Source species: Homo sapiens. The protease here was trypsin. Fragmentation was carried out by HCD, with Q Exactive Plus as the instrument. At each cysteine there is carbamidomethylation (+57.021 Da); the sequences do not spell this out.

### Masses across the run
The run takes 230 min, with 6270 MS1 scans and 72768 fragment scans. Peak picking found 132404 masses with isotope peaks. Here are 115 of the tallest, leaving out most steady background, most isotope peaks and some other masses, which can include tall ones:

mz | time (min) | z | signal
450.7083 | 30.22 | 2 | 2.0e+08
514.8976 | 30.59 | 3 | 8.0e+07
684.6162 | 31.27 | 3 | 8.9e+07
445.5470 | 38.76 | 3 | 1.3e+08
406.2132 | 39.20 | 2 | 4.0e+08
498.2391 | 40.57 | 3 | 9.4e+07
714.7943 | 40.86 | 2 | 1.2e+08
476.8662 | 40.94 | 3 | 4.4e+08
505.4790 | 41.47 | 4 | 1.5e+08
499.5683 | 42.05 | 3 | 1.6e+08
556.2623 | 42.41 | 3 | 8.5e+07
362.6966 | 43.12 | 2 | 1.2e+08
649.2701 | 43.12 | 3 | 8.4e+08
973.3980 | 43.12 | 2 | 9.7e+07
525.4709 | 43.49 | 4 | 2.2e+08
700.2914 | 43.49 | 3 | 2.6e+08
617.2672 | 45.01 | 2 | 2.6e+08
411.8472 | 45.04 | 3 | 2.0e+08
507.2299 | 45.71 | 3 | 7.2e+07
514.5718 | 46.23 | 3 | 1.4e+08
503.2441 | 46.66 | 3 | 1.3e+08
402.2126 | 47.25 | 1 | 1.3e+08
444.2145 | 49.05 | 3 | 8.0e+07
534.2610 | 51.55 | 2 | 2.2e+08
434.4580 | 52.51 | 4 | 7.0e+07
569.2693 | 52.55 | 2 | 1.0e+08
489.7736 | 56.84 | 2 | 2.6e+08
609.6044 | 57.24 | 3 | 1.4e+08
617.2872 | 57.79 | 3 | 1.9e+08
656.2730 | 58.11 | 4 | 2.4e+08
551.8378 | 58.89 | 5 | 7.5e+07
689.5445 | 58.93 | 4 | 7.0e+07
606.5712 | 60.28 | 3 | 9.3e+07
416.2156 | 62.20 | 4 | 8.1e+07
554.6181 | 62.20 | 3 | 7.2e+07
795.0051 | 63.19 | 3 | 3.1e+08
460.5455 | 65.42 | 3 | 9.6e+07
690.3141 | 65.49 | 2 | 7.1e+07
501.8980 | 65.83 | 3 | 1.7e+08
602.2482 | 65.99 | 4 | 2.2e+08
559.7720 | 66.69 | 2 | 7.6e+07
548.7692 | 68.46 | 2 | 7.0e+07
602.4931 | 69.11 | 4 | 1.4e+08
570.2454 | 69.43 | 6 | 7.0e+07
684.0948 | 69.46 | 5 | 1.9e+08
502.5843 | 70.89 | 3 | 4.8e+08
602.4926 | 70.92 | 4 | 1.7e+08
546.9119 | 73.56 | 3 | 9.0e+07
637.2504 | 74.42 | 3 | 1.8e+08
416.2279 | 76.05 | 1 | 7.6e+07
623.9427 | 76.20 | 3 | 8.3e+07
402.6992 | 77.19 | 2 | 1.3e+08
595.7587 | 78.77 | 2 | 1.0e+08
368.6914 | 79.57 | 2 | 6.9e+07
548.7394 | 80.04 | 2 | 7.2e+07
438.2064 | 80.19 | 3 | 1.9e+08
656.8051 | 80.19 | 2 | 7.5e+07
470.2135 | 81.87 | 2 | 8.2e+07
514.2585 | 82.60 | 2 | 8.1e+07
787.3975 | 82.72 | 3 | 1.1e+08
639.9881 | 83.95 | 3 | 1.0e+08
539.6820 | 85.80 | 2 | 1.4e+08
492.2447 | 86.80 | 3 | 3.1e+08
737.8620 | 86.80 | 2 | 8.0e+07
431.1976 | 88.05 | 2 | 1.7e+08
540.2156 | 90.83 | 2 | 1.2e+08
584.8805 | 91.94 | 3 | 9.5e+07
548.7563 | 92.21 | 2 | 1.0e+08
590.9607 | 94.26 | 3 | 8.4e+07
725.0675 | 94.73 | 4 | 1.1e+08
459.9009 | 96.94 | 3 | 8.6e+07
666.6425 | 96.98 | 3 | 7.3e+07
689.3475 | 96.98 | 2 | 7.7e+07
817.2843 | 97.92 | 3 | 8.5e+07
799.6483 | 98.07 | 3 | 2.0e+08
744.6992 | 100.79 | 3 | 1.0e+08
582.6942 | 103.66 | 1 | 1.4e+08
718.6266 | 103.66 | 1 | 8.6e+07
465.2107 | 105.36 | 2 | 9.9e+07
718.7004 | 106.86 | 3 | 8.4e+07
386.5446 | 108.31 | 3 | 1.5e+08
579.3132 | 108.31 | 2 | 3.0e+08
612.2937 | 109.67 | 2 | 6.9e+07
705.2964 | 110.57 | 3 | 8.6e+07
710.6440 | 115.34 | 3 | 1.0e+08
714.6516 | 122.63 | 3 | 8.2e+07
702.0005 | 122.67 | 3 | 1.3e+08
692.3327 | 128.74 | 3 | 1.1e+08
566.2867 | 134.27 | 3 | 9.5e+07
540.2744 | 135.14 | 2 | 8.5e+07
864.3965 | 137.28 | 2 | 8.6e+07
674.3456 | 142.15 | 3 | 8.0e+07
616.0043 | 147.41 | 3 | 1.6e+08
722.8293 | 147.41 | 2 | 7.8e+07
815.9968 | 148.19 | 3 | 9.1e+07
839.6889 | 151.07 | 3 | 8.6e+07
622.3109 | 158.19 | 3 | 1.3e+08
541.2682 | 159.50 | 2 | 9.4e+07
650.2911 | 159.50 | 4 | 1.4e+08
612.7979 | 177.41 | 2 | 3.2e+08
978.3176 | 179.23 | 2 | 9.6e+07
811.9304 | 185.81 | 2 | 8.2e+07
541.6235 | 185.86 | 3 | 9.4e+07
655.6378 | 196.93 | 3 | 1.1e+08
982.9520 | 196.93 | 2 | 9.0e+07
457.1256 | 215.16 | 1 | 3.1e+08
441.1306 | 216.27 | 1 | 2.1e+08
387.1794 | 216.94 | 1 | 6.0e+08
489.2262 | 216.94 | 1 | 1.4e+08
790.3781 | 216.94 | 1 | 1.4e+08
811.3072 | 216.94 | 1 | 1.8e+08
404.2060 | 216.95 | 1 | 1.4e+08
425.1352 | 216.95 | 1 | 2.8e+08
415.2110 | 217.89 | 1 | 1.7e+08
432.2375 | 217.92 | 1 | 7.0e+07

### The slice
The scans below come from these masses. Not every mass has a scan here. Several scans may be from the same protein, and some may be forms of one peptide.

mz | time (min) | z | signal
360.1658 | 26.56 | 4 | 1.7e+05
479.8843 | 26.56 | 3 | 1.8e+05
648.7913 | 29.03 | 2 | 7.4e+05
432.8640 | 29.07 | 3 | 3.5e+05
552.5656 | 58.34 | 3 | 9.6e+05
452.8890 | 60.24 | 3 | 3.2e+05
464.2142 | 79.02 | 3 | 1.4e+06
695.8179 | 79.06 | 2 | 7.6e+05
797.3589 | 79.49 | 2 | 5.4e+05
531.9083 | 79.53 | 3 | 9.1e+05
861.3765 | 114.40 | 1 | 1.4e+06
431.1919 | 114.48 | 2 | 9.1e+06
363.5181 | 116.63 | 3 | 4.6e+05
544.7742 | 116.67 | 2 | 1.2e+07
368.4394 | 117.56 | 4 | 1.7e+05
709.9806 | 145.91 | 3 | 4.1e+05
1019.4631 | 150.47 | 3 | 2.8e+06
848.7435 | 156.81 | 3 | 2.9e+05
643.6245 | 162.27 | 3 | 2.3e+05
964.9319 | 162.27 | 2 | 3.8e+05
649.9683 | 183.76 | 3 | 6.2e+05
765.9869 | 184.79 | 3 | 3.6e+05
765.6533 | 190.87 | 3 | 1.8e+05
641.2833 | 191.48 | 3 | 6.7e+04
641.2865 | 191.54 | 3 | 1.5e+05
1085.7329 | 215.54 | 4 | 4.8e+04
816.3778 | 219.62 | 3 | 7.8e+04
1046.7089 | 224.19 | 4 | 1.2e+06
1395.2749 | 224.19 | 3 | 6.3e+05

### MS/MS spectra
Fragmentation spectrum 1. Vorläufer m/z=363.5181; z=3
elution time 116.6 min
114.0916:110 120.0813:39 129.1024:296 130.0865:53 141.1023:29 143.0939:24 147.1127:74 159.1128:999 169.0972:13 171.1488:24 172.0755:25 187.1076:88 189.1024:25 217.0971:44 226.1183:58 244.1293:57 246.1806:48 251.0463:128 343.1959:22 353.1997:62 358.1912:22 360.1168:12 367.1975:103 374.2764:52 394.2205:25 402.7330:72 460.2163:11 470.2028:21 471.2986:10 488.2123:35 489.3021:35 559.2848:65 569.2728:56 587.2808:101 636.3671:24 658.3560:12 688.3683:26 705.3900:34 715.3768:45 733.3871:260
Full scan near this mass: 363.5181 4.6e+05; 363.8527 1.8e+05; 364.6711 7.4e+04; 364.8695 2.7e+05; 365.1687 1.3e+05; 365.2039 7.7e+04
Peptide call: SVVS[Phospho]FDKVK
How sure: very high, 99%
Could also be: nothing close
Annotated peaks: y1 = 147.1127, y2 = 246.1806, y3 = 374.2764, y4 = 489.3021, y5 = 636.3671, b2 = 187.1076, y1-H2O = 129.1024, y1-NH3 = 130.0865, y6-H3PO4 = 705.3900, y6-H3PO4++ = 353.1997, y7-H3PO4++ = 402.7330, b2-H2O = 169.0972, a2 = 159.1128, internal DK = 244.1293, internal DKV = 343.1959, F immonium = 120.0813

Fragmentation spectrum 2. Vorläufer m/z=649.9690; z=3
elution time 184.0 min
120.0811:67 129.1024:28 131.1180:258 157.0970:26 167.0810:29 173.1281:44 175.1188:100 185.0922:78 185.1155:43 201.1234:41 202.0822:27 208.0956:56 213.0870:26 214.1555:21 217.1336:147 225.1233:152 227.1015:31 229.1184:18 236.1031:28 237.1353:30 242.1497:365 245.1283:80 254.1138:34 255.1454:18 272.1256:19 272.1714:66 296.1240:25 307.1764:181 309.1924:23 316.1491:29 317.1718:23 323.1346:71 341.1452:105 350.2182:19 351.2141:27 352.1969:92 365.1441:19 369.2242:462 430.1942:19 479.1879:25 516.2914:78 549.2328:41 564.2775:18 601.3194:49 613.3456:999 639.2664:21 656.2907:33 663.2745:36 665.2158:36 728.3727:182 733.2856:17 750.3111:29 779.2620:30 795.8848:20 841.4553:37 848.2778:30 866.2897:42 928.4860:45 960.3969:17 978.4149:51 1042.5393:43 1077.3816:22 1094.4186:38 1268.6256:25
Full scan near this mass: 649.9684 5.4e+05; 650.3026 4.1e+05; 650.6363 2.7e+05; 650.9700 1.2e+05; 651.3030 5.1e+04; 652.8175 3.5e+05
Peptide call: LQPSSS[Phospho]PENSLDPFPPR
How sure: moderate, 65%
Could also be: LQPSS[Phospho]SPENSLDPFPPR (very low, 20%); LQPS[Phospho]SSPENSLDPFPPR (very low, 10%)
The doubt is over which residue is modified.
Annotated peaks for the first candidate: y1 = 175.1188, y2 = 272.1714, y3 = 369.2242, y3++ = 185.1155, y4 = 516.2914, y5 = 613.3456, y5++ = 307.1764, y6 = 728.3727, y7 = 841.4553, y8 = 928.4860, y9 = 1042.5393, y11 = 1268.6256, b2 = 242.1497, y2-NH3 = 255.1454, y3-H2O = 351.2141, y3-NH3 = 352.1969, b2-NH3 = 225.1233, a2 = 214.1555, internal PS-CO = 157.0970, internal PS-H2O = 167.0810, internal SL-CO = 173.1281, internal PS = 185.0922, internal SL = 201.1234, internal NS = 202.0822, internal DP = 213.0870, internal PF-CO = 217.1336, internal PE = 227.1015, internal LD = 229.1184, internal PF = 245.1283, internal PSS-H2O = 254.1138, internal PSS = 272.1256, internal SLD = 316.1491, internal PEN-H2O = 323.1346, internal PEN = 341.1452, internal NSLD = 430.1942, internal PENSLD = 656.2907, internal PSSS[Phospho]PE = 665.2158, F immonium = 120.0811

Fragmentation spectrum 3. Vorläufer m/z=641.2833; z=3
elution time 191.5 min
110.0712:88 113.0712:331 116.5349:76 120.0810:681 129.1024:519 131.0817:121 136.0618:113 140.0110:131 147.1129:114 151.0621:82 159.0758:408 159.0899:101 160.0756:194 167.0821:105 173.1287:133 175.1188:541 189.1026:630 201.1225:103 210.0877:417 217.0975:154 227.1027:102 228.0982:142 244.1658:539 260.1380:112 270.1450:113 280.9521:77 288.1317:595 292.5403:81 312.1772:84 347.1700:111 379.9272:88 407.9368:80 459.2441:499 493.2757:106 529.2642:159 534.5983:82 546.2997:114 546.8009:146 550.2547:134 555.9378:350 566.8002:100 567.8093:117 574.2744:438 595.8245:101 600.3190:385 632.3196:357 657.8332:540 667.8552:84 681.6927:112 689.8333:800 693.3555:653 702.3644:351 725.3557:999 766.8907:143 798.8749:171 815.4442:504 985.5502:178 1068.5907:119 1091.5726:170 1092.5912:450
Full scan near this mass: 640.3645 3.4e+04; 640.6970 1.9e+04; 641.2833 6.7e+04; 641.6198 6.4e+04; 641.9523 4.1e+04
Peptide call: ASS[Phospho]FADMM[Oxidation]GILKDFHR
How sure: moderate, 75%
Could also be: ASS[Phospho]FADM[Oxidation]MGILKDFHR (very low, 15%); AS[Phospho]SFADMM[Oxidation]GILKDFHR (very low, 10%)
The doubt is over which residue is modified.
Annotated peaks for the first candidate: y1 = 175.1188, y2 = 312.1772, y3 = 459.2441, y4 = 574.2744, y5 = 702.3644, y6 = 815.4442, y8 = 985.5502, y8++ = 493.2757, y9++ = 566.8002, y10++ = 632.3196, y11++ = 689.8333, y12++ = 725.3557, y13++ = 798.8749, b2 = 159.0758, y9-CH4SO = 1068.5907, y10-CH4SO++ = 600.3190, y11-CH4SO++ = 657.8332, y12-CH4SO++ = 693.3555, y13-CH4SO++ = 766.8907, b3-H3PO4 = 228.0982, a2 = 131.0817, H immonium = 110.0712, F immonium = 120.0810

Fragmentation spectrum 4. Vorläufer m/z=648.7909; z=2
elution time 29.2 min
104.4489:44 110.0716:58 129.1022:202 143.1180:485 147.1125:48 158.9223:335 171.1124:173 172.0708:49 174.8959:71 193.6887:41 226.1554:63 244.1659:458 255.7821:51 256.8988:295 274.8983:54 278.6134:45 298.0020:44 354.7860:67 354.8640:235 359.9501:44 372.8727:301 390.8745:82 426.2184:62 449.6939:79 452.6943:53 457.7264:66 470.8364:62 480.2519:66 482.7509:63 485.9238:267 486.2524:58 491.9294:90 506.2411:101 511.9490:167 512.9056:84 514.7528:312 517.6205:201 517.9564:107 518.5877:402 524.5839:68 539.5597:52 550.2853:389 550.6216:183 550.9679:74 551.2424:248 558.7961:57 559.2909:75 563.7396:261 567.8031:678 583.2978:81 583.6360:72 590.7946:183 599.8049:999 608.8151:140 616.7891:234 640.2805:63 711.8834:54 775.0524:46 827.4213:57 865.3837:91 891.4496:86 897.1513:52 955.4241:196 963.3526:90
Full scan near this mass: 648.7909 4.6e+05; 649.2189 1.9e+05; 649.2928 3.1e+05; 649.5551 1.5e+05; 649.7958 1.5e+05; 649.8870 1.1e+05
Peptide call: GINGGPSRM[Oxidation]S[Phospho]PK
How sure: high, 90%
Could also be: GINGGPS[Phospho]RM[Oxidation]SPK (very low, 5%)
The doubt is over which residue is modified.
Annotated peaks for the first candidate: y1 = 147.1125, y2 = 244.1659, y7++ = 449.6939, y10++ = 563.7396, b2 = 171.1124, y1-H2O = 129.1022, y2-H2O = 226.1554, y9-H3PO4++ = 457.7264, y10-H3PO4++ = 514.7528, a2 = 143.1180, parent-H3PO4++ = 599.8049, parent-CH4SO++ = 616.7891, parent-NH3++ = 640.2805

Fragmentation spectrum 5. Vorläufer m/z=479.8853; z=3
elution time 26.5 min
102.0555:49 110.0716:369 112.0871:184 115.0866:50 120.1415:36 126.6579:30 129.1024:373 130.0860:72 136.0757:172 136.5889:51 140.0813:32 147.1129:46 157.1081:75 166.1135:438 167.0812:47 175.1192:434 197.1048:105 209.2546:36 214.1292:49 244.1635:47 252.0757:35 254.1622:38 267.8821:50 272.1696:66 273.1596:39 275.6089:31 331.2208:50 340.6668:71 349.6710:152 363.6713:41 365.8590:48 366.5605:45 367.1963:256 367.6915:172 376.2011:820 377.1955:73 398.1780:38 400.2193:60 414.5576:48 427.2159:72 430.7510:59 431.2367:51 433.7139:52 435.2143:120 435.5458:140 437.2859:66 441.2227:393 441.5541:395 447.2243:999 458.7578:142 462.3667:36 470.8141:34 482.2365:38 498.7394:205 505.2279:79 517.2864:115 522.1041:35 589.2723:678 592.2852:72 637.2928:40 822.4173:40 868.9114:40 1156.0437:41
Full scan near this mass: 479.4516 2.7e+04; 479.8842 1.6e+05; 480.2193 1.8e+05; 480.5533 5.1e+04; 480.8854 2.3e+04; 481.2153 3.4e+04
Peptide call: GRYPDHS[Phospho]VDRR
How sure: very high, 99%
Could also be: nothing close
Annotated peaks: y1 = 175.1192, y2 = 331.2208, y2++ = 166.1135, y4++ = 273.1596, b2 = 214.1292, b3 = 377.1955, b5 = 589.2723, b6++ = 363.6713, y1-H2O = 157.1081, y6-H3PO4++ = 376.2011, y7-H3PO4++ = 433.7139, y8-H3PO4++ = 482.2365, b2-NH3 = 197.1048, b7-H3PO4++ = 398.1780, b9-H3PO4++ = 505.2279, parent-H3PO4+++ = 447.2243, H immonium = 110.0716, R-NH3 immonium = 112.0871, Y immonium = 136.0757

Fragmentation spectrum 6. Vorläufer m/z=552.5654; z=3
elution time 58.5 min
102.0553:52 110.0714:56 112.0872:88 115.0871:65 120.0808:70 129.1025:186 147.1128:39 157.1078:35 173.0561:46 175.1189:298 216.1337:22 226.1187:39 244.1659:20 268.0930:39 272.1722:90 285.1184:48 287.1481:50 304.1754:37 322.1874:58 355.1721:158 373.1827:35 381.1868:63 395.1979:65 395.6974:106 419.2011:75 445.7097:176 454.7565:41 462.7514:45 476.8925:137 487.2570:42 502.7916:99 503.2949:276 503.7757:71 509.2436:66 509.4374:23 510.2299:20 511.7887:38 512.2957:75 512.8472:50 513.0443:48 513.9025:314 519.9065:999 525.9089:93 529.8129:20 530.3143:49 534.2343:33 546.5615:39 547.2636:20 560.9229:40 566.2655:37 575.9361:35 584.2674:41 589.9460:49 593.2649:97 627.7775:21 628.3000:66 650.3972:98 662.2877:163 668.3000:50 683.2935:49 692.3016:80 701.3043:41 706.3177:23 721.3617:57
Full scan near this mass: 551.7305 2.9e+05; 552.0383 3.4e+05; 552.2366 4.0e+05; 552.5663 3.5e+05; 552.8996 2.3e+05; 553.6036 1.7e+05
Peptide call: ESRPS[Phospho]EEREWDR
How sure: high, 90%
Could also be: nothing close
Annotated peaks: y1 = 175.1189, y5++ = 381.1868, y6++ = 445.7097, y7++ = 510.2299, b3 = 373.1827, y1-H2O = 157.1078, y9-H3PO4++ = 593.2649, b3-H2O = 355.1721, b6-H3PO4 = 668.3000, b11-H3PO4++ = 692.3016, a1 = 102.0553, parent-H3PO4+++ = 519.9065, parent-H2O+++ = 546.5615, R-NH3 immonium = 112.0872

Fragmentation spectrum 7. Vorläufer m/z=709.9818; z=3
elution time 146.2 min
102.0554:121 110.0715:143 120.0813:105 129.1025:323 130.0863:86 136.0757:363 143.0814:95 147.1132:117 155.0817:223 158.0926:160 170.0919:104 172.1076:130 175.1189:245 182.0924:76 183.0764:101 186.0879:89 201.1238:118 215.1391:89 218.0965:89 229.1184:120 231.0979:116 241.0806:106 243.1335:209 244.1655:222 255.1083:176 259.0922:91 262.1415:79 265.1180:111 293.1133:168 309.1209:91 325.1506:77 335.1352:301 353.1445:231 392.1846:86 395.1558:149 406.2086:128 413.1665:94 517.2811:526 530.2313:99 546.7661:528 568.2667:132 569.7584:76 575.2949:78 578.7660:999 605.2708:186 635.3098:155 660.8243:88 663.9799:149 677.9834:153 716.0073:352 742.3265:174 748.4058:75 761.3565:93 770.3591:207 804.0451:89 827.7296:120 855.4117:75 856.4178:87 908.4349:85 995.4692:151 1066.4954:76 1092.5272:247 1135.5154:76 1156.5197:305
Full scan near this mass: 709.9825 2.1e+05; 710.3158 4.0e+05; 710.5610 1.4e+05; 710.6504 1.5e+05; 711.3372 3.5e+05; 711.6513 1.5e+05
Peptide call: QAS[Phospho]TVEYLPGM[Oxidation]LHSNCPK
How sure: low, 50%
Could also be: QAST[Phospho]VEYLPGM[Oxidation]LHSNCPK (low, 40%); none of these (very low, 10%)
The doubt is over which residue is modified.
Annotated peaks for the first candidate: y1 = 147.1132, y2 = 244.1655, y5 = 605.2708, y6 = 742.3265, y7 = 855.4117, y9++ = 530.2313, y10 = 1156.5197, y10++ = 578.7660, y11++ = 635.3098, y1-H2O = 129.1025, y1-NH3 = 130.0863, y9-CH4SO = 995.4692, y10-CH4SO = 1092.5272, y10-CH4SO++ = 546.7661, y10-H2O++ = 569.7584, b2-H2O = 182.0924, b2-NH3 = 183.0764, b7-H3PO4 = 761.3565, a2 = 172.1076, internal VEY = 392.1846, E immonium = 102.0554, H immonium = 110.0715, Y immonium = 136.0757

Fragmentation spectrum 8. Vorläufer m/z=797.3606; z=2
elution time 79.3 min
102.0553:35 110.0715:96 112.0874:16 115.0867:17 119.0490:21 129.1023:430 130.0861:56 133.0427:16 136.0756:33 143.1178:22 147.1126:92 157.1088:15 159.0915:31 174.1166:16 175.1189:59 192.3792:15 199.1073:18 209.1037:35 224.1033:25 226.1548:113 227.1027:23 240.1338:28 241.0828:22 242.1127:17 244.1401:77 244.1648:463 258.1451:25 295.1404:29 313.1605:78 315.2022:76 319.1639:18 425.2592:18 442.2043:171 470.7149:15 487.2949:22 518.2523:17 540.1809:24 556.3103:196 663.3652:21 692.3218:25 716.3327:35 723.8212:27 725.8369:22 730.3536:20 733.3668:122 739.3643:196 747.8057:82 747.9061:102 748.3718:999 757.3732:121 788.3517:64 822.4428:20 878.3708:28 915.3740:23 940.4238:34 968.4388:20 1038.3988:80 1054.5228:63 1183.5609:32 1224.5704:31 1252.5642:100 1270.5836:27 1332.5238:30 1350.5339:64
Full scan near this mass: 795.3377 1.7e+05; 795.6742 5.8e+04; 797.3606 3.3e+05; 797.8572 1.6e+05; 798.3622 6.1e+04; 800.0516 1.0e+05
Peptide call: RSS[Phospho]EPQLCPGSAPK
How sure: high, 90%
Could also be: RS[Phospho]SEPQLCPGSAPK (very low, 10%)
The doubt is over which residue is modified.
Annotated peaks for the first candidate: y1 = 147.1126, y2 = 244.1648, y3 = 315.2022, y6 = 556.3103, y7 = 716.3327, y10 = 1054.5228, y11 = 1183.5609, b2 = 244.1401, b4 = 540.1809, b7 = 878.3708, b8 = 1038.3988, b12 = 1350.5339, y1-H2O = 129.1023, y1-NH3 = 130.0861, y2-H2O = 226.1548, b3-H3PO4 = 313.1605, b4-H3PO4 = 442.2043, b8-H3PO4 = 940.4238, b8-H3PO4++ = 470.7149, b12-H3PO4 = 1252.5642, b12-H2O = 1332.5238, parent-H3PO4++ = 748.3718, parent-H2O++ = 788.3517, internal EP-CO = 199.1073, internal PGS-H2O = 224.1033, internal EP = 227.1027, internal PGS = 242.1127, E immonium = 102.0553, R-NH3 immonium = 112.0874, C(cam) immonium = 133.0427

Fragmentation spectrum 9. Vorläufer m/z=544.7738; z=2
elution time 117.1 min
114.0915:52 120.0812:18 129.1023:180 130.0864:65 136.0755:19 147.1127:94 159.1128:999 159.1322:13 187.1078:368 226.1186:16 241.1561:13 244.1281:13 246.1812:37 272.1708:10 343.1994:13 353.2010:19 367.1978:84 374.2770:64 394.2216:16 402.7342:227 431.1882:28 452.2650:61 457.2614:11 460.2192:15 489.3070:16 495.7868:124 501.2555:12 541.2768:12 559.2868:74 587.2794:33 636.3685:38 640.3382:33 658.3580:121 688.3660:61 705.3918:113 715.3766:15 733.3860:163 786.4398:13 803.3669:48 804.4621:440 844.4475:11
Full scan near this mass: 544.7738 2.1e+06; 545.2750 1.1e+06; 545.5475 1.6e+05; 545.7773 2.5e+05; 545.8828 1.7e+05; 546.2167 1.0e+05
The same neutral mass as scan 1, in a different charge state and at about the same time. The peaks in common include scan 1's b2, y1, y2, y3, y4 and y5.
Peptide call: SVVS[Phospho]FDKVK
How sure: very high, 99%
Could also be: nothing close
Annotated peaks: y1 = 147.1127, y2 = 246.1812, y3 = 374.2770, y4 = 489.3070, y5 = 636.3685, y6 = 803.3669, y8++ = 501.2555, b2 = 187.1078, y1-H2O = 129.1023, y1-NH3 = 130.0864, y6-H3PO4 = 705.3918, y6-H3PO4++ = 353.2010, y7-H3PO4 = 804.4621, y7-H3PO4++ = 402.7342, y8-H3PO4++ = 452.2650, b8-H3PO4 = 844.4475, a2 = 159.1128, parent-H3PO4++ = 495.7868, internal DK = 244.1281, internal DKV = 343.1994, F immonium = 120.0812

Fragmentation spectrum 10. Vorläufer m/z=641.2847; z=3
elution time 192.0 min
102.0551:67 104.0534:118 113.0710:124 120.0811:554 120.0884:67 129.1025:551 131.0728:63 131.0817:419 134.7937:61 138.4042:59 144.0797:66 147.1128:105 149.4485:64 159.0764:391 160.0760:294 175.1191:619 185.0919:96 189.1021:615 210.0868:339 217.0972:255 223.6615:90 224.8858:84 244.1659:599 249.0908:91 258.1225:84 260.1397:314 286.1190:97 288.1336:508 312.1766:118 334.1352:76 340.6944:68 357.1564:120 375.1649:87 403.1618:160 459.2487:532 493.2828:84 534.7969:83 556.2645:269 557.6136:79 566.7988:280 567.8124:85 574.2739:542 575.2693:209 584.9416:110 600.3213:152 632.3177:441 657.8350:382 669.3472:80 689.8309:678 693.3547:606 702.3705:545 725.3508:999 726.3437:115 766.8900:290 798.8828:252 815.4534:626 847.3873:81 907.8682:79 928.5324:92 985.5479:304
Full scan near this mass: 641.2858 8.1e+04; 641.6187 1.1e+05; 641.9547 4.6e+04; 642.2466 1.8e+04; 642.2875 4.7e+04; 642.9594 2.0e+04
Peptide call: ASS[Phospho]FADMM[Oxidation]GILKDFHR
How sure: high, 85%
Could also be: AS[Phospho]SFADMM[Oxidation]GILKDFHR (very low, 10%)
The doubt is over which residue is modified.
Annotated peaks for the first candidate: y1 = 175.1191, y2 = 312.1766, y3 = 459.2487, y4 = 574.2739, y5 = 702.3705, y6 = 815.4534, y7 = 928.5324, y8 = 985.5479, y8++ = 493.2828, y9++ = 566.7988, y10++ = 632.3177, y11++ = 689.8309, y12++ = 725.3508, y13++ = 798.8828, b2 = 159.0764, y4-H2O = 556.2645, y9-CH4SO++ = 534.7969, y10-CH4SO++ = 600.3213, y11-CH4SO++ = 657.8350, y12-CH4SO++ = 693.3547, y13-CH4SO++ = 766.8900, b4-H3PO4 = 375.1649, a2 = 131.0817, M immonium = 104.0534, F immonium = 120.0811

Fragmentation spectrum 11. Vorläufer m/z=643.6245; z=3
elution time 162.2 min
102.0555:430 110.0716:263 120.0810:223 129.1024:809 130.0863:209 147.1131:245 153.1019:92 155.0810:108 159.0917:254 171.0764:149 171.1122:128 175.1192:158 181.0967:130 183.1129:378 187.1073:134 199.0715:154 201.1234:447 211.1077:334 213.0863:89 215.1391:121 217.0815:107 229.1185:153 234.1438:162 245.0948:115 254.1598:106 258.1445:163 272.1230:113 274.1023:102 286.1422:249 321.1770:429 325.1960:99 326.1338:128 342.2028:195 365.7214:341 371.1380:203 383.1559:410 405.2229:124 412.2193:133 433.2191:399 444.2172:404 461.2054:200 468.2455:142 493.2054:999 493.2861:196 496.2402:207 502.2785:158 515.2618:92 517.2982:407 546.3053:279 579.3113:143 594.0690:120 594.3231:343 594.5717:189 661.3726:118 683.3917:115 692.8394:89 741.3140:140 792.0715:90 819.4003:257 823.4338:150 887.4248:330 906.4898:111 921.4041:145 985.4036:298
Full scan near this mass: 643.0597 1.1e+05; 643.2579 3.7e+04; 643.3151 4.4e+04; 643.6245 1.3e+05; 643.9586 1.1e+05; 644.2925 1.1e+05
Peptide call: EVDGLLTSEPM[Oxidation]GS[Phospho]PVSSK
How sure: high, 90%
Could also be: nothing close
Annotated peaks: y1 = 147.1131, y2 = 234.1438, y3 = 321.1770, y5 = 517.2982, y7 = 741.3140, y9 = 985.4036, y9++ = 493.2054, b2 = 229.1185, y1-H2O = 129.1024, y1-NH3 = 130.0863, y9-H3PO4 = 887.4248, y9-CH4SO = 921.4041, y9-H3PO4++ = 444.2172, y9-CH4SO++ = 461.2054, b2-H2O = 211.1077, b3-H2O = 326.1338, b4-H2O = 383.1559, b5-H2O = 496.2402, a1 = 102.0555, a2 = 201.1234, internal GL = 171.1122, internal VS = 187.1073, internal SE-H2O = 199.0715, internal LT = 215.1391, internal SE = 217.0815, internal PM[Oxidation] = 245.0948, internal VDG = 272.1230

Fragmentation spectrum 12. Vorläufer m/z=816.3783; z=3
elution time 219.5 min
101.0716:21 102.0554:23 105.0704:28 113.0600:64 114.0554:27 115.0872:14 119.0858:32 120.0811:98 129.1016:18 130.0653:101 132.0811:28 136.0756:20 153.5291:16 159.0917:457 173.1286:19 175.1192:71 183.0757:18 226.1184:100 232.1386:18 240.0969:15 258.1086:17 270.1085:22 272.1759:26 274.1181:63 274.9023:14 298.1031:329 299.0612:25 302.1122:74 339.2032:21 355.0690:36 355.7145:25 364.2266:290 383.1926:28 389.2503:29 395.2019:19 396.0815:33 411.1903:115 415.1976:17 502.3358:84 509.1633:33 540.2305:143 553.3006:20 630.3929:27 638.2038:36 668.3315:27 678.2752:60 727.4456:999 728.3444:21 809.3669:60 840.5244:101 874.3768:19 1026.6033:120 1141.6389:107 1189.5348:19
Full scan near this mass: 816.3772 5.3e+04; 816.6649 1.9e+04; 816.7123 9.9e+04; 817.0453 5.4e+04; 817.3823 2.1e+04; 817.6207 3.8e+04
Peptide call: [Acetyl]-AS[Phospho]DLESSLTS[Phospho]IDWLPQLTLR
How sure: low, 40%
Could also be: [Acetyl]-AS[Phospho]DLESSLT[Phospho]SIDWLPQLTLR (very low, 25%); [Acetyl]-AS[Phospho]DLESS[Phospho]LTSIDWLPQLTLR (very low, 20%); [Acetyl]-AS[Phospho]DLES[Phospho]SLTSIDWLPQLTLR (very low, 10%)
The doubt is over which residue is modified.
Annotated peaks for the first candidate: y1 = 175.1192, y3 = 389.2503, y4 = 502.3358, y5 = 630.3929, y6 = 727.4456, y6++ = 364.2266, y7 = 840.5244, y8 = 1026.6033, y9 = 1141.6389, b1 = 114.0554, b3 = 396.0815, b4 = 509.1633, b5 = 638.2038, y6-NH3++ = 355.7145, b2-H3PO4 = 183.0757, b3-H3PO4 = 298.1031, b4-H3PO4 = 411.1903, b5-H3PO4 = 540.2305, internal PQ = 226.1184, internal DW-CO = 274.1181, internal DW = 302.1122, internal LPQ = 339.2032, internal IDW = 415.1976, Q immonium = 101.0716, E immonium = 102.0554, W immonium = 159.0917

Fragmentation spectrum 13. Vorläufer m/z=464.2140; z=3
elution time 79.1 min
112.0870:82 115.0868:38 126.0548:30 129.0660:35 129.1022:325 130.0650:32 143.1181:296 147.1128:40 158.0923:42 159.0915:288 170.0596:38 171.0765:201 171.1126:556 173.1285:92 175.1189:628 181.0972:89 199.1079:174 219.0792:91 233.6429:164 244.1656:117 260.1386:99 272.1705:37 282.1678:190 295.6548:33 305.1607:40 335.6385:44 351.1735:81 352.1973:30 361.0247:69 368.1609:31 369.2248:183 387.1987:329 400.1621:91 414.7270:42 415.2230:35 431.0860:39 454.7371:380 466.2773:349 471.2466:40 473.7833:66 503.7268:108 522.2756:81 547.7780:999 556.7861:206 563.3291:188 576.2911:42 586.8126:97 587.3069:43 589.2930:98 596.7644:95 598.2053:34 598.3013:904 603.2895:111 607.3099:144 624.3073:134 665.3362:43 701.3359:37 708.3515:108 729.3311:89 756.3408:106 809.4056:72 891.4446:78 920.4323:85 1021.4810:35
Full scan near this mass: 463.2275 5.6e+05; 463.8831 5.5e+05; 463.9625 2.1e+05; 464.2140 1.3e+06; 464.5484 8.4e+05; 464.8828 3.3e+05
Peptide call: PTWGARPAS[Phospho]PDR
How sure: high, 90%
Could also be: nothing close
Annotated peaks: y1 = 175.1189, y3 = 387.1987, y9++ = 503.7268, y10++ = 596.7644, b2 = 199.1079, y1-NH3 = 158.0923, y6-H3PO4 = 624.3073, y9-H3PO4++ = 454.7371, y10-H3PO4++ = 547.7780, y11-H3PO4++ = 598.3013, b2-H2O = 181.0972, a2 = 171.1126, internal GA = 129.0660, internal WGAR = 471.2466, R-NH3 immonium = 112.0870, W immonium = 159.0915

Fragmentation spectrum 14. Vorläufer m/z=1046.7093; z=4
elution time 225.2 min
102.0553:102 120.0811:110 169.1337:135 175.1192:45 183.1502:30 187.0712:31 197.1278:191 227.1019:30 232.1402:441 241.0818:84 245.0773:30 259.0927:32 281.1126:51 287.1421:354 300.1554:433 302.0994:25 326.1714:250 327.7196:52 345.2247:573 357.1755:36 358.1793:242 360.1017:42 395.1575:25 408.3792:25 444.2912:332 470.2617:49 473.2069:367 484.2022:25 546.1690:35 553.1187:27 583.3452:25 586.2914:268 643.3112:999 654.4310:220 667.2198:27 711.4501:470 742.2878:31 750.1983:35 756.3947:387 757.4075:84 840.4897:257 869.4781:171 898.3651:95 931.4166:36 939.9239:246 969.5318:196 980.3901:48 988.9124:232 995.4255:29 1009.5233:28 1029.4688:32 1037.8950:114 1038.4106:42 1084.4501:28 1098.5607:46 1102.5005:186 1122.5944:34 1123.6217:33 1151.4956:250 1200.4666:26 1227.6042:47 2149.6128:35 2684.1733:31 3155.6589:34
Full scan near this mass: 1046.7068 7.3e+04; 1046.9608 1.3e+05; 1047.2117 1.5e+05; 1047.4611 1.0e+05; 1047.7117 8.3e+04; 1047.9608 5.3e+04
Peptide call: [Acetyl]-MLADLGLIGTIGEDDEVPVEPES[Phospho]DS[Phospho]GDEEEEGPIVLGR
How sure: very high, 99%
Could also be: nothing close
Annotated peaks: y1 = 175.1192, y2 = 232.1402, y3 = 345.2247, y4 = 444.2912, y6 = 654.4310, y6++ = 327.7196, y7 = 711.4501, y8 = 840.4897, y9 = 969.5318, y10 = 1098.5607, y11 = 1227.6042, y18++ = 1037.8950, y21++ = 1200.4666, b2 = 287.1421, b3 = 358.1793, b4 = 473.2069, b5 = 586.2914, b6 = 643.3112, b7 = 756.3947, b8 = 869.4781, y18-H3PO4++ = 988.9124, y21-H3PO4++ = 1151.4956, b10-H2O = 1009.5233, internal VP-CO = 169.1337, internal AD = 187.0712, internal VP = 197.1278, internal EP = 227.1019, internal EE-H2O = 241.0818, internal ED = 245.0773, internal EE = 259.0927, internal LAD = 300.1554, internal GED = 302.0994, internal EVP = 326.1714, internal ADLG = 357.1755, internal EDD = 360.1017, E immonium = 102.0553

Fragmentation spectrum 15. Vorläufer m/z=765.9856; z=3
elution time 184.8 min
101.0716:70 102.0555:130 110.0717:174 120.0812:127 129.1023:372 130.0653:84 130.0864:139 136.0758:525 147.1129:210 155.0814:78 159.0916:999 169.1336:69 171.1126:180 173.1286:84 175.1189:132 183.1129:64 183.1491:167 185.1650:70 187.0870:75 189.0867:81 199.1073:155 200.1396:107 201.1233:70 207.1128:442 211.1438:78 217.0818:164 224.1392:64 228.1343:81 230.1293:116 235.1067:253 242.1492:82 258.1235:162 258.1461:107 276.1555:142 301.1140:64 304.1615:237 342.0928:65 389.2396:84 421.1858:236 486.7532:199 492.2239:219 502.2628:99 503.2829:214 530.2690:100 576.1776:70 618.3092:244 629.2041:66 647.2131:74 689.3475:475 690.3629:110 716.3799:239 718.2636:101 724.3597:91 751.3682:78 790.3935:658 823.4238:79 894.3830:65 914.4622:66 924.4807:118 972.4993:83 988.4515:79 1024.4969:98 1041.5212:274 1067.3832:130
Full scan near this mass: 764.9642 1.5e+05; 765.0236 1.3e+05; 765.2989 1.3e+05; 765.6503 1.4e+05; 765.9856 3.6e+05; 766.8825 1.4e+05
Peptide call: YAWASEEDDASS[Phospho]LTADNLEK selected as M+1
How sure: high, 90%
Could also be: YAWASEEDDAS[Phospho]SLTADNLEK selected as M+1 (very low, 10%)
The doubt is over which residue is modified.
Annotated peaks for the first candidate: y1 = 147.1129, y2 = 276.1555, y3 = 389.2396, y4 = 503.2829, y5 = 618.3092, y6 = 689.3475, y7 = 790.3935, b2 = 235.1067, b3 = 421.1858, b4 = 492.2239, y1-H2O = 129.1023, y1-NH3 = 130.0864, y2-H2O = 258.1461, y9-H3PO4 = 972.4993, y9-H3PO4++ = 486.7532, y10-H3PO4++ = 530.2690, a2 = 207.1128, internal SE-CO = 189.0867, internal NL-CO = 200.1396, internal SE = 217.0818, internal NL = 228.1343, internal AW-CO = 230.1293, internal AW = 258.1235, internal ADN = 301.1140, E immonium = 102.0555, Y immonium = 136.0758, W immonium = 159.0916

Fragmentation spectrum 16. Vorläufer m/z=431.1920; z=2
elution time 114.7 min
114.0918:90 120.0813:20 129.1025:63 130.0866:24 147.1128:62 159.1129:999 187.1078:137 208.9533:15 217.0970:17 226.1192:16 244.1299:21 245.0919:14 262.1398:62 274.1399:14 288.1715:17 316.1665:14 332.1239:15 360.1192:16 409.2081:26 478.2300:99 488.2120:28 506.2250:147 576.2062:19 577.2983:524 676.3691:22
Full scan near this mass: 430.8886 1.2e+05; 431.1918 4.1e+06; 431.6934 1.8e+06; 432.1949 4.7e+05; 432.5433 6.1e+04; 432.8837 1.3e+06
Against scan 1, the neutral mass is about 227.16 Da lighter. Recurring here: that scan's b2 and y1. Shifted by that mass: that scan's y4 to 262.1398 (y2 here), y5 to 409.2081 (y3 here).
Peptide call: SVVS[Phospho]FDK
How sure: very high, 99%
Could also be: nothing close
Annotated peaks: y1 = 147.1128, y2 = 262.1398, y3 = 409.2081, y4 = 576.2062, b2 = 187.1078, y1-H2O = 129.1025, y1-NH3 = 130.0866, y2-H2O = 244.1299, y4-H3PO4 = 478.2300, y5-H3PO4 = 577.2983, y6-H3PO4 = 676.3691, a2 = 159.1129, F immonium = 120.0813

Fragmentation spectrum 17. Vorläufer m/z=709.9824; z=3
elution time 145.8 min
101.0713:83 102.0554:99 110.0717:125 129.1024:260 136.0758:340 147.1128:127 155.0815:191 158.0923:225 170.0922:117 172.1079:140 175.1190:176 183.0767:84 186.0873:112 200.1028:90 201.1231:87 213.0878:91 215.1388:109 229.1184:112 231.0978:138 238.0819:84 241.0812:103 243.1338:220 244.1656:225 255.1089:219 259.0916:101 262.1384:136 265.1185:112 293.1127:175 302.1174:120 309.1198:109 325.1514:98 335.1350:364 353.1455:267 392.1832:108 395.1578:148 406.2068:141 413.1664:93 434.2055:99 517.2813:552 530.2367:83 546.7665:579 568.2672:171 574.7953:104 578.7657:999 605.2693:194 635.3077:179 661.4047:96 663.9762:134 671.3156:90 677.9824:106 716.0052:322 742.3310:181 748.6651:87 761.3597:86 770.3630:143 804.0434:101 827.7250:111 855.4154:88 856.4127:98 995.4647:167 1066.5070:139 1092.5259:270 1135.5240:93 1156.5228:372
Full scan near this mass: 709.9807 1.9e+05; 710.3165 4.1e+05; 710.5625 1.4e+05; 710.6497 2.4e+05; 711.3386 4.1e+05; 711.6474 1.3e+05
Peptide call: QAS[Phospho]TVEYLPGM[Oxidation]LHSNCPK
How sure: low, 55%
Could also be: QAST[Phospho]VEYLPGM[Oxidation]LHSNCPK (low, 45%)
The doubt is over which residue is modified.
Annotated peaks for the first candidate: y1 = 147.1128, y2 = 244.1656, y5 = 605.2693, y6 = 742.3310, y7 = 855.4154, y9++ = 530.2367, y10 = 1156.5228, y10++ = 578.7657, y11++ = 635.3077, b2 = 200.1028, y1-H2O = 129.1024, y10-CH4SO = 1092.5259, y10-CH4SO++ = 546.7665, b2-NH3 = 183.0767, a1 = 101.0713, a2 = 172.1079, internal PGM[Oxidation] = 302.1174, internal VEY = 392.1832, E immonium = 102.0554, H immonium = 110.0717, Y immonium = 136.0758

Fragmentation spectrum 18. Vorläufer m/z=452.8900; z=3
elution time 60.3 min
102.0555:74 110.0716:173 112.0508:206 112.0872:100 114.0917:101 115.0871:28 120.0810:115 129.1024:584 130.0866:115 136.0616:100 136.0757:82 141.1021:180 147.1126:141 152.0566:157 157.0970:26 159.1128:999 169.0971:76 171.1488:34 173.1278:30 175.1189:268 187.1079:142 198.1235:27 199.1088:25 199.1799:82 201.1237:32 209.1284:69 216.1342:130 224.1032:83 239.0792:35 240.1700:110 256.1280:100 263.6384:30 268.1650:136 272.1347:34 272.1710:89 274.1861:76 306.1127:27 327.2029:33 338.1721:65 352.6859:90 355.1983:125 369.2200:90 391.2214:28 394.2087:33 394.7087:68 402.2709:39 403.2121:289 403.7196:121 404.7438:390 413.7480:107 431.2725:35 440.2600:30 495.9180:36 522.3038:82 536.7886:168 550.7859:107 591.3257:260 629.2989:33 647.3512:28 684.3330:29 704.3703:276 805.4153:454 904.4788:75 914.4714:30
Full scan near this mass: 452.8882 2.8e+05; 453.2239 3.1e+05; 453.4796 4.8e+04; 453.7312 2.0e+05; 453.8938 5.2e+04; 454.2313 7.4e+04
Peptide call: SVS[Phospho]VVTGSEQKR
How sure: very high, 98%
Could also be: nothing close
Annotated peaks: y1 = 175.1189, y3 = 431.2725, y5 = 647.3512, y6 = 704.3703, y6++ = 352.6859, y7 = 805.4153, y7++ = 403.2121, y8 = 904.4788, b2 = 187.1079, y7-H2O++ = 394.2087, y10-H3PO4++ = 536.7886, b2-H2O = 169.0971, b3-H3PO4 = 256.1280, b4-H3PO4 = 355.1983, a2 = 159.1128, E immonium = 102.0555, R-NH3 immonium = 112.0872

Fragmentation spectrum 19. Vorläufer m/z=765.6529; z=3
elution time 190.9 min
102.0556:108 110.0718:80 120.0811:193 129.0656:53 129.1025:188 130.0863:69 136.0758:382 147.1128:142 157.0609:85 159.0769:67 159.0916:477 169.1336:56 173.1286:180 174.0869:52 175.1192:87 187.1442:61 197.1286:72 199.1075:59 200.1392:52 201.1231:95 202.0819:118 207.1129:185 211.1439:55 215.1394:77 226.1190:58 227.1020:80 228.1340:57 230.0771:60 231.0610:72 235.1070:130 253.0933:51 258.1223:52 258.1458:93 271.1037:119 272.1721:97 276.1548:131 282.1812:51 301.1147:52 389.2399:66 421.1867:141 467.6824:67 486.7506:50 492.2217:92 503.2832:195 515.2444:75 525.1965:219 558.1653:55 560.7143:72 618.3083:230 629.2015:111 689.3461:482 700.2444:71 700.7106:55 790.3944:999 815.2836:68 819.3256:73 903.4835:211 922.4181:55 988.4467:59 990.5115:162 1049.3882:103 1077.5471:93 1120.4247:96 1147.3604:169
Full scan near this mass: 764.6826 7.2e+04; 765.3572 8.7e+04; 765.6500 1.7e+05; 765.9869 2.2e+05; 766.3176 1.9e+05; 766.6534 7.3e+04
Peptide call: YAWAS[Phospho]EEDDASSLTADNLEK
How sure: very high, 99%
Could also be: nothing close
Annotated peaks: y1 = 147.1128, y2 = 276.1548, y3 = 389.2399, y4 = 503.2832, y5 = 618.3083, y6 = 689.3461, y7 = 790.3944, y8 = 903.4835, y9 = 990.5115, y10 = 1077.5471, b2 = 235.1070, b3 = 421.1867, b4 = 492.2217, b9 = 1147.3604, y1-H2O = 129.1025, y1-NH3 = 130.0863, y2-H2O = 258.1458, y9-H2O++ = 486.7506, b7-H3PO4 = 819.3256, b9-H3PO4 = 1049.3882, b10-H3PO4 = 1120.4247, a2 = 207.1129, internal AS = 159.0769, internal SL-CO = 173.1286, internal LT-CO = 187.1442, internal LT-H2O = 197.1286, internal NL-CO = 200.1392, internal SL = 201.1231, internal DN-CO = 202.0819, internal LT = 215.1394, internal NL = 228.1340, internal DN = 230.0771, internal DD = 231.0610, internal AW = 258.1223, internal ADN = 301.1147, E immonium = 102.0556, Y immonium = 136.0758, W immonium = 159.0916

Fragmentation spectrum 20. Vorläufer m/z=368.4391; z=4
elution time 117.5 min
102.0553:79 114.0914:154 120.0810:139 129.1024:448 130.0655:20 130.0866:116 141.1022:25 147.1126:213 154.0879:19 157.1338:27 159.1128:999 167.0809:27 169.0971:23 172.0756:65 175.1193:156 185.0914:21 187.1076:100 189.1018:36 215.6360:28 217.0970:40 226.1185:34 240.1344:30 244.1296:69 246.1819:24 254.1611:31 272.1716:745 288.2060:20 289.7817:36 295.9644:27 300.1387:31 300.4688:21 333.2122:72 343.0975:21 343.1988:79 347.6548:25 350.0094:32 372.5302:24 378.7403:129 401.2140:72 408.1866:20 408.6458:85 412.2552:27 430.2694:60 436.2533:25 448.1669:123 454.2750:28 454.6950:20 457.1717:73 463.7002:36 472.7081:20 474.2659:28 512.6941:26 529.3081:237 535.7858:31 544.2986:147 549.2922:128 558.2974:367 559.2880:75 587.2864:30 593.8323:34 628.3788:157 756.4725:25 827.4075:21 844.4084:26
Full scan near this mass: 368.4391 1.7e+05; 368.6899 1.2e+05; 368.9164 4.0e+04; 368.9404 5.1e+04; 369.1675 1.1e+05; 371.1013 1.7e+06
Relative to scan 9, this peptide measures about 382.19 Da heavier. Shared peaks include scan 9's b2. Shifted by that mass: that scan's y1 to 529.3081 (y4 here), y2 to 628.3788 (y5 here), y3 to 756.4725 (y6 here).
Peptide call: SVVS[Phospho]FDKVKEPR
How sure: very high, 99%
Could also be: nothing close
Annotated peaks: y1 = 175.1193, y2 = 272.1716, y3 = 401.2140, y4 = 529.3081, y5 = 628.3788, y6 = 756.4725, y6++ = 378.7403, y7++ = 436.2533, b2 = 187.1076, y2-H2O = 254.1611, y9-H3PO4++ = 544.2986, y10-H3PO4++ = 593.8323, b2-H2O = 169.0971, a2 = 159.1128, internal DK = 244.1296, internal DKV = 343.1988, E immonium = 102.0553, F immonium = 120.0810

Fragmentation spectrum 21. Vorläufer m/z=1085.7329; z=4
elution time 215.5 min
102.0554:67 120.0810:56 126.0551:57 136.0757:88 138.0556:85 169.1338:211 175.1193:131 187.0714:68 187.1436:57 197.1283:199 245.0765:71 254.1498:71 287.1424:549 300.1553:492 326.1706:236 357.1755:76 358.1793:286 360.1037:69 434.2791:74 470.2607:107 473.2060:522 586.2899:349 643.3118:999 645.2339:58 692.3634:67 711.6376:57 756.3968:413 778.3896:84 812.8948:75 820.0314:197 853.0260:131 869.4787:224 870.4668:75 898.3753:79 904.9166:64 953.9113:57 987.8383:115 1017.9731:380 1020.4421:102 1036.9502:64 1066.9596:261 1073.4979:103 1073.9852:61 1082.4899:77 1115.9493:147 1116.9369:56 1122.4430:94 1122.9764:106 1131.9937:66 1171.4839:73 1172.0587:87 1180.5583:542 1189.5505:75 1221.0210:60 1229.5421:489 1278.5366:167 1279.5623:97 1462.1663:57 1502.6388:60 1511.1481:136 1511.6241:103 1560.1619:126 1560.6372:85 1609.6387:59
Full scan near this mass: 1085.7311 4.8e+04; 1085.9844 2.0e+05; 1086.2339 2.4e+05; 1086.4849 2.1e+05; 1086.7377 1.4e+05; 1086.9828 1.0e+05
Against scan 14, the neutral mass is about 156.09 Da heavier. Shared peaks include scan 14's b2, b3, b4, b5, b6, b7, b8 and y1. Moved by the same mass, divided by the ion's charge: scan 14's y18++ to 1115.9493 (y19++ here), y21++ to 1278.5366 (y22++ here).
Peptide call: [Acetyl]-MLADLGLIGTIGEDDEVPVEPES[Phospho]DS[Phospho]GDEEEEGPIVLGRR
How sure: high, 90%
Could also be: nothing close
Annotated peaks: y1 = 175.1193, y8++ = 434.2791, y12++ = 692.3634, y14++ = 778.3896, y19++ = 1115.9493, y22++ = 1278.5366, b2 = 287.1424, b3 = 358.1793, b4 = 473.2060, b5 = 586.2899, b6 = 643.3118, b7 = 756.3968, b8 = 869.4787, y15-H3PO4++ = 812.8948, y17-H3PO4++ = 953.9113, y19-H3PO4++ = 1066.9596, y22-H3PO4++ = 1229.5421, internal VP-CO = 169.1338, internal AD = 187.0714, internal VP = 197.1283, internal ED = 245.0765, internal LAD = 300.1553, internal EVP = 326.1706, internal ADLG = 357.1755, internal EDD = 360.1037, E immonium = 102.0554

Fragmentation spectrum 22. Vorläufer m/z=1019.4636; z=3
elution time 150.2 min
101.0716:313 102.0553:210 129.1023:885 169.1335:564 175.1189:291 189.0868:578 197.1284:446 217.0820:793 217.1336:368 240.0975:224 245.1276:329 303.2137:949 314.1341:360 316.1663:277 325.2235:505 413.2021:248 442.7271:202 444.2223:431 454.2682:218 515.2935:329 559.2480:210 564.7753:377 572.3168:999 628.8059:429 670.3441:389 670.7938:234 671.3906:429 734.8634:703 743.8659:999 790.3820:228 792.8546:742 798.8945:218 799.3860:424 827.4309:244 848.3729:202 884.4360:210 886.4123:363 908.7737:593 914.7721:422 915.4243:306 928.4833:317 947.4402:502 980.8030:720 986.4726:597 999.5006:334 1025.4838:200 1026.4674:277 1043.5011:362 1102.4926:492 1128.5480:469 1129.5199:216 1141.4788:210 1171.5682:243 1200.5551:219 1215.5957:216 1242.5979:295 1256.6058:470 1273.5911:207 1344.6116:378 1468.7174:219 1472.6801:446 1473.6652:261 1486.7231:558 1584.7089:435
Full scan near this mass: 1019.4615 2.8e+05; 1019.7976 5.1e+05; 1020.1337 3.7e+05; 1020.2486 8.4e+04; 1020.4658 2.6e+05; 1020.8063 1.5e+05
Peptide call: SEPVKEESSELEQPFAQDTSS[Phospho]VGPDRK
How sure: moderate, 65%
Could also be: SEPVKEESSELEQPFAQDTS[Phospho]SVGPDRK (very low, 30%)
The doubt is over which residue is modified.
Annotated peaks for the first candidate: y2 = 303.2137, y4 = 515.2935, y5 = 572.3168, y6 = 671.3906, y9 = 1026.4674, y10 = 1141.4788, y12++ = 670.7938, y14 = 1584.7089, y14++ = 792.8546, y20++ = 1129.5199, y25+++ = 947.4402, b2 = 217.0820, b3 = 314.1341, b4 = 413.2021, b6 = 670.3441, b7 = 799.3860, b8 = 886.4123, b10 = 1102.4926, b11 = 1215.5957, b12 = 1344.6116, b13 = 1472.6801, y1-H2O = 129.1023, y8-H3PO4 = 827.4309, y9-H3PO4 = 928.4833, y10-H3PO4 = 1043.5011, y11-H3PO4 = 1171.5682, y12-H3PO4 = 1242.5979, y14-H3PO4 = 1486.7231, y14-H3PO4++ = 743.8659, y15-NH3++ = 848.3729, y23-H3PO4++ = 1273.5911, a2 = 189.0868, internal PV-CO = 169.1335, internal PV = 197.1284, internal PF-CO = 217.1336, internal PF = 245.1276, internal PFA = 316.1663, internal PVK = 325.2235, internal QPFA = 444.2223, internal EPVK = 454.2682, internal PFAQD = 559.2480, Q immonium = 101.0716, E immonium = 102.0553

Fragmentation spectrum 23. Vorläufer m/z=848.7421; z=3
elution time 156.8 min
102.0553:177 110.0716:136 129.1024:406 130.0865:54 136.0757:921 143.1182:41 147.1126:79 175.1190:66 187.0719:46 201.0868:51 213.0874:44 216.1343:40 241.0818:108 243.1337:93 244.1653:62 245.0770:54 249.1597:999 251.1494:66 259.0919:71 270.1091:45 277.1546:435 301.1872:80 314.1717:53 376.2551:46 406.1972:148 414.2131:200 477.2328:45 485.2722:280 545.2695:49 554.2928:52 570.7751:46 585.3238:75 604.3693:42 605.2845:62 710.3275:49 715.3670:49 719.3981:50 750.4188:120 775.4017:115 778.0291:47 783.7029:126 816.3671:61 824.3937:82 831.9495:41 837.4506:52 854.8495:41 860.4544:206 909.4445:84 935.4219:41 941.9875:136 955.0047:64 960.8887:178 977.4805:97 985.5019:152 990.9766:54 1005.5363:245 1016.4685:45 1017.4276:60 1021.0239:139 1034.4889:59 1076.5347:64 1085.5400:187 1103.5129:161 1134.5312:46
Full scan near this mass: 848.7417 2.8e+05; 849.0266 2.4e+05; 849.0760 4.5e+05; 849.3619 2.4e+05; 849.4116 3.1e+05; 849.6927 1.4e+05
Peptide call: YLEASYGLGQGSSKPASPVS[Phospho]PSGPK
How sure: high, 95%
Could also be: nothing close
Annotated peaks: y1 = 147.1126, y2 = 244.1653, y3 = 301.1872, y5 = 485.2722, y9 = 935.4219, y11 = 1103.5129, y17++ = 824.3937, y19++ = 909.4445, y20++ = 990.9766, y21++ = 1034.4889, y23++ = 1134.5312, b2 = 277.1546, b3 = 406.1972, b4 = 477.2328, y1-H2O = 129.1024, y1-NH3 = 130.0865, y6-H3PO4 = 554.2928, y8-H3PO4 = 750.4188, y9-H3PO4 = 837.4506, y11-H3PO4 = 1005.5363, y17-H3PO4++ = 775.4017, y18-H3PO4++ = 831.9495, y19-H3PO4++ = 860.4544, y20-H3PO4++ = 941.9875, y21-H3PO4++ = 985.5019, y22-H3PO4++ = 1021.0239, y23-H3PO4++ = 1085.5400, a2 = 249.1597, internal EA = 201.0868, internal SK = 216.1343, internal LE = 243.1337, internal LEA = 314.1717, E immonium = 102.0553, Y immonium = 136.0757

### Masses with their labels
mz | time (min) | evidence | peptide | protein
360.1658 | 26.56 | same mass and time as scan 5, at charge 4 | GRYPDHS[Phospho]VDRR | SAFB
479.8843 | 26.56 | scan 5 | GRYPDHS[Phospho]VDRR | SAFB
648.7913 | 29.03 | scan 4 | GINGGPSRM[Oxidation]S[Phospho]PK (site uncertain) | ATXN2L
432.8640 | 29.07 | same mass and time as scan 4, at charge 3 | GINGGPSRM[Oxidation]S[Phospho]PK (site uncertain) | ATXN2L
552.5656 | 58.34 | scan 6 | ESRPS[Phospho]EEREWDR | EIF3A
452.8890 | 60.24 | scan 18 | SVS[Phospho]VVTGSEQKR | CEP131
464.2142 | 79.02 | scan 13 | PTWGARPAS[Phospho]PDR | -
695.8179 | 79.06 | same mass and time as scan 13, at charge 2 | PTWGARPAS[Phospho]PDR | -
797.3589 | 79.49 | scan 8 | RSS[Phospho]EPQLCPGSAPK (site uncertain) | SH2D3C
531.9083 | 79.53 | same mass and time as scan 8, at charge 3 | RSS[Phospho]EPQLCPGSAPK (site uncertain) | SH2D3C
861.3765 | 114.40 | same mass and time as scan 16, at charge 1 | SVVS[Phospho]FDK | SAFB
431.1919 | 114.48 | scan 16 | SVVS[Phospho]FDK | SAFB
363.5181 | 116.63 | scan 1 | SVVS[Phospho]FDKVK | SAFB
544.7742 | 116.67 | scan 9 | SVVS[Phospho]FDKVK | SAFB
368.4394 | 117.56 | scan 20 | SVVS[Phospho]FDKVKEPR | SAFB
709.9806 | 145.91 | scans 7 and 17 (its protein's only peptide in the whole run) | QAS[Phospho]TVEYLPGM[Oxidation]LHSNCPK (site uncertain) | SMG8 (rests on one peptide)
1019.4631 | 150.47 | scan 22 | SEPVKEESSELEQPFAQDTSS[Phospho]VGPDRK (site uncertain) | SAFB (or a close relative)
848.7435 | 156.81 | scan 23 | YLEASYGLGQGSSKPASPVS[Phospho]PSGPK | SH2D3C
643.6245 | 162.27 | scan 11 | EVDGLLTSEPM[Oxidation]GS[Phospho]PVSSK | ATXN2L
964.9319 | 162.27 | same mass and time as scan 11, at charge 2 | EVDGLLTSEPM[Oxidation]GS[Phospho]PVSSK | ATXN2L
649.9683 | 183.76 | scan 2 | LQPSSS[Phospho]PENSLDPFPPR (site uncertain) | ATXN2L
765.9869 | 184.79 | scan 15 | YAWASEEDDASS[Phospho]LTADNLEK selected as M+1 (site uncertain) | a variant or close relative of CEP131
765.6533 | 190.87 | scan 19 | YAWAS[Phospho]EEDDASSLTADNLEK | a variant or close relative of CEP131
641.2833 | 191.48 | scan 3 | ASS[Phospho]FADMM[Oxidation]GILKDFHR (site uncertain) | MTFR1L
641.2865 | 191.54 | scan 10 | ASS[Phospho]FADMM[Oxidation]GILKDFHR (site uncertain) | MTFR1L
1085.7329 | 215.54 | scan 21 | [Acetyl]-MLADLGLIGTIGEDDEVPVEPES[Phospho]DS[Phospho]GDEEEEGPIVLGRR | DDX27
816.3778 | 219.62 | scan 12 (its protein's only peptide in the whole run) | [Acetyl]-AS[Phospho]DLESSLTS[Phospho]IDWLPQLTLR (site uncertain) | FOXJ2 (rests on one peptide)
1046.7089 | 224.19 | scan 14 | [Acetyl]-MLADLGLIGTIGEDDEVPVEPES[Phospho]DS[Phospho]GDEEEEGPIVLGR | DDX27
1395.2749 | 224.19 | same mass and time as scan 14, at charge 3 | [Acetyl]-MLADLGLIGTIGEDDEVPVEPES[Phospho]DS[Phospho]GDEEEEGPIVLGR | DDX27

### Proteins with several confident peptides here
- Scans 1, 5, 9, 16, 20 and 22: 5 peptides of Scaffold attachment factor B1 (SAFB, Q15424). These scans cover residues 227-253, 601-612 and 755-765 of its 915 residues. 1 of the peptides could also come from a close relative.
- Scans 2, 4 and 11: 3 peptides of Ataxin-2-like protein (ATXN2L, Q8WWM7). These scans cover residues 400-411, 554-570 and 582-599 of its 1075 residues.
- Scans 8 and 23: 2 peptides of SH2 domain-containing protein 3C (SH2D3C, Q8N5H7). These scans cover residues 327-351 and 445-458 of its 860 residues.
- Scans 14 and 21: 2 peptides of Probable ATP-dependent RNA helicase DDX27 (DDX27, Q96GQ7). These scans cover residues 1-39 of its 765 residues.
- Scans 15, 18 and 19: 2 peptides of Centrosomal protein of 131 kDa (CEP131, Q9UPN4) or of its close relatives.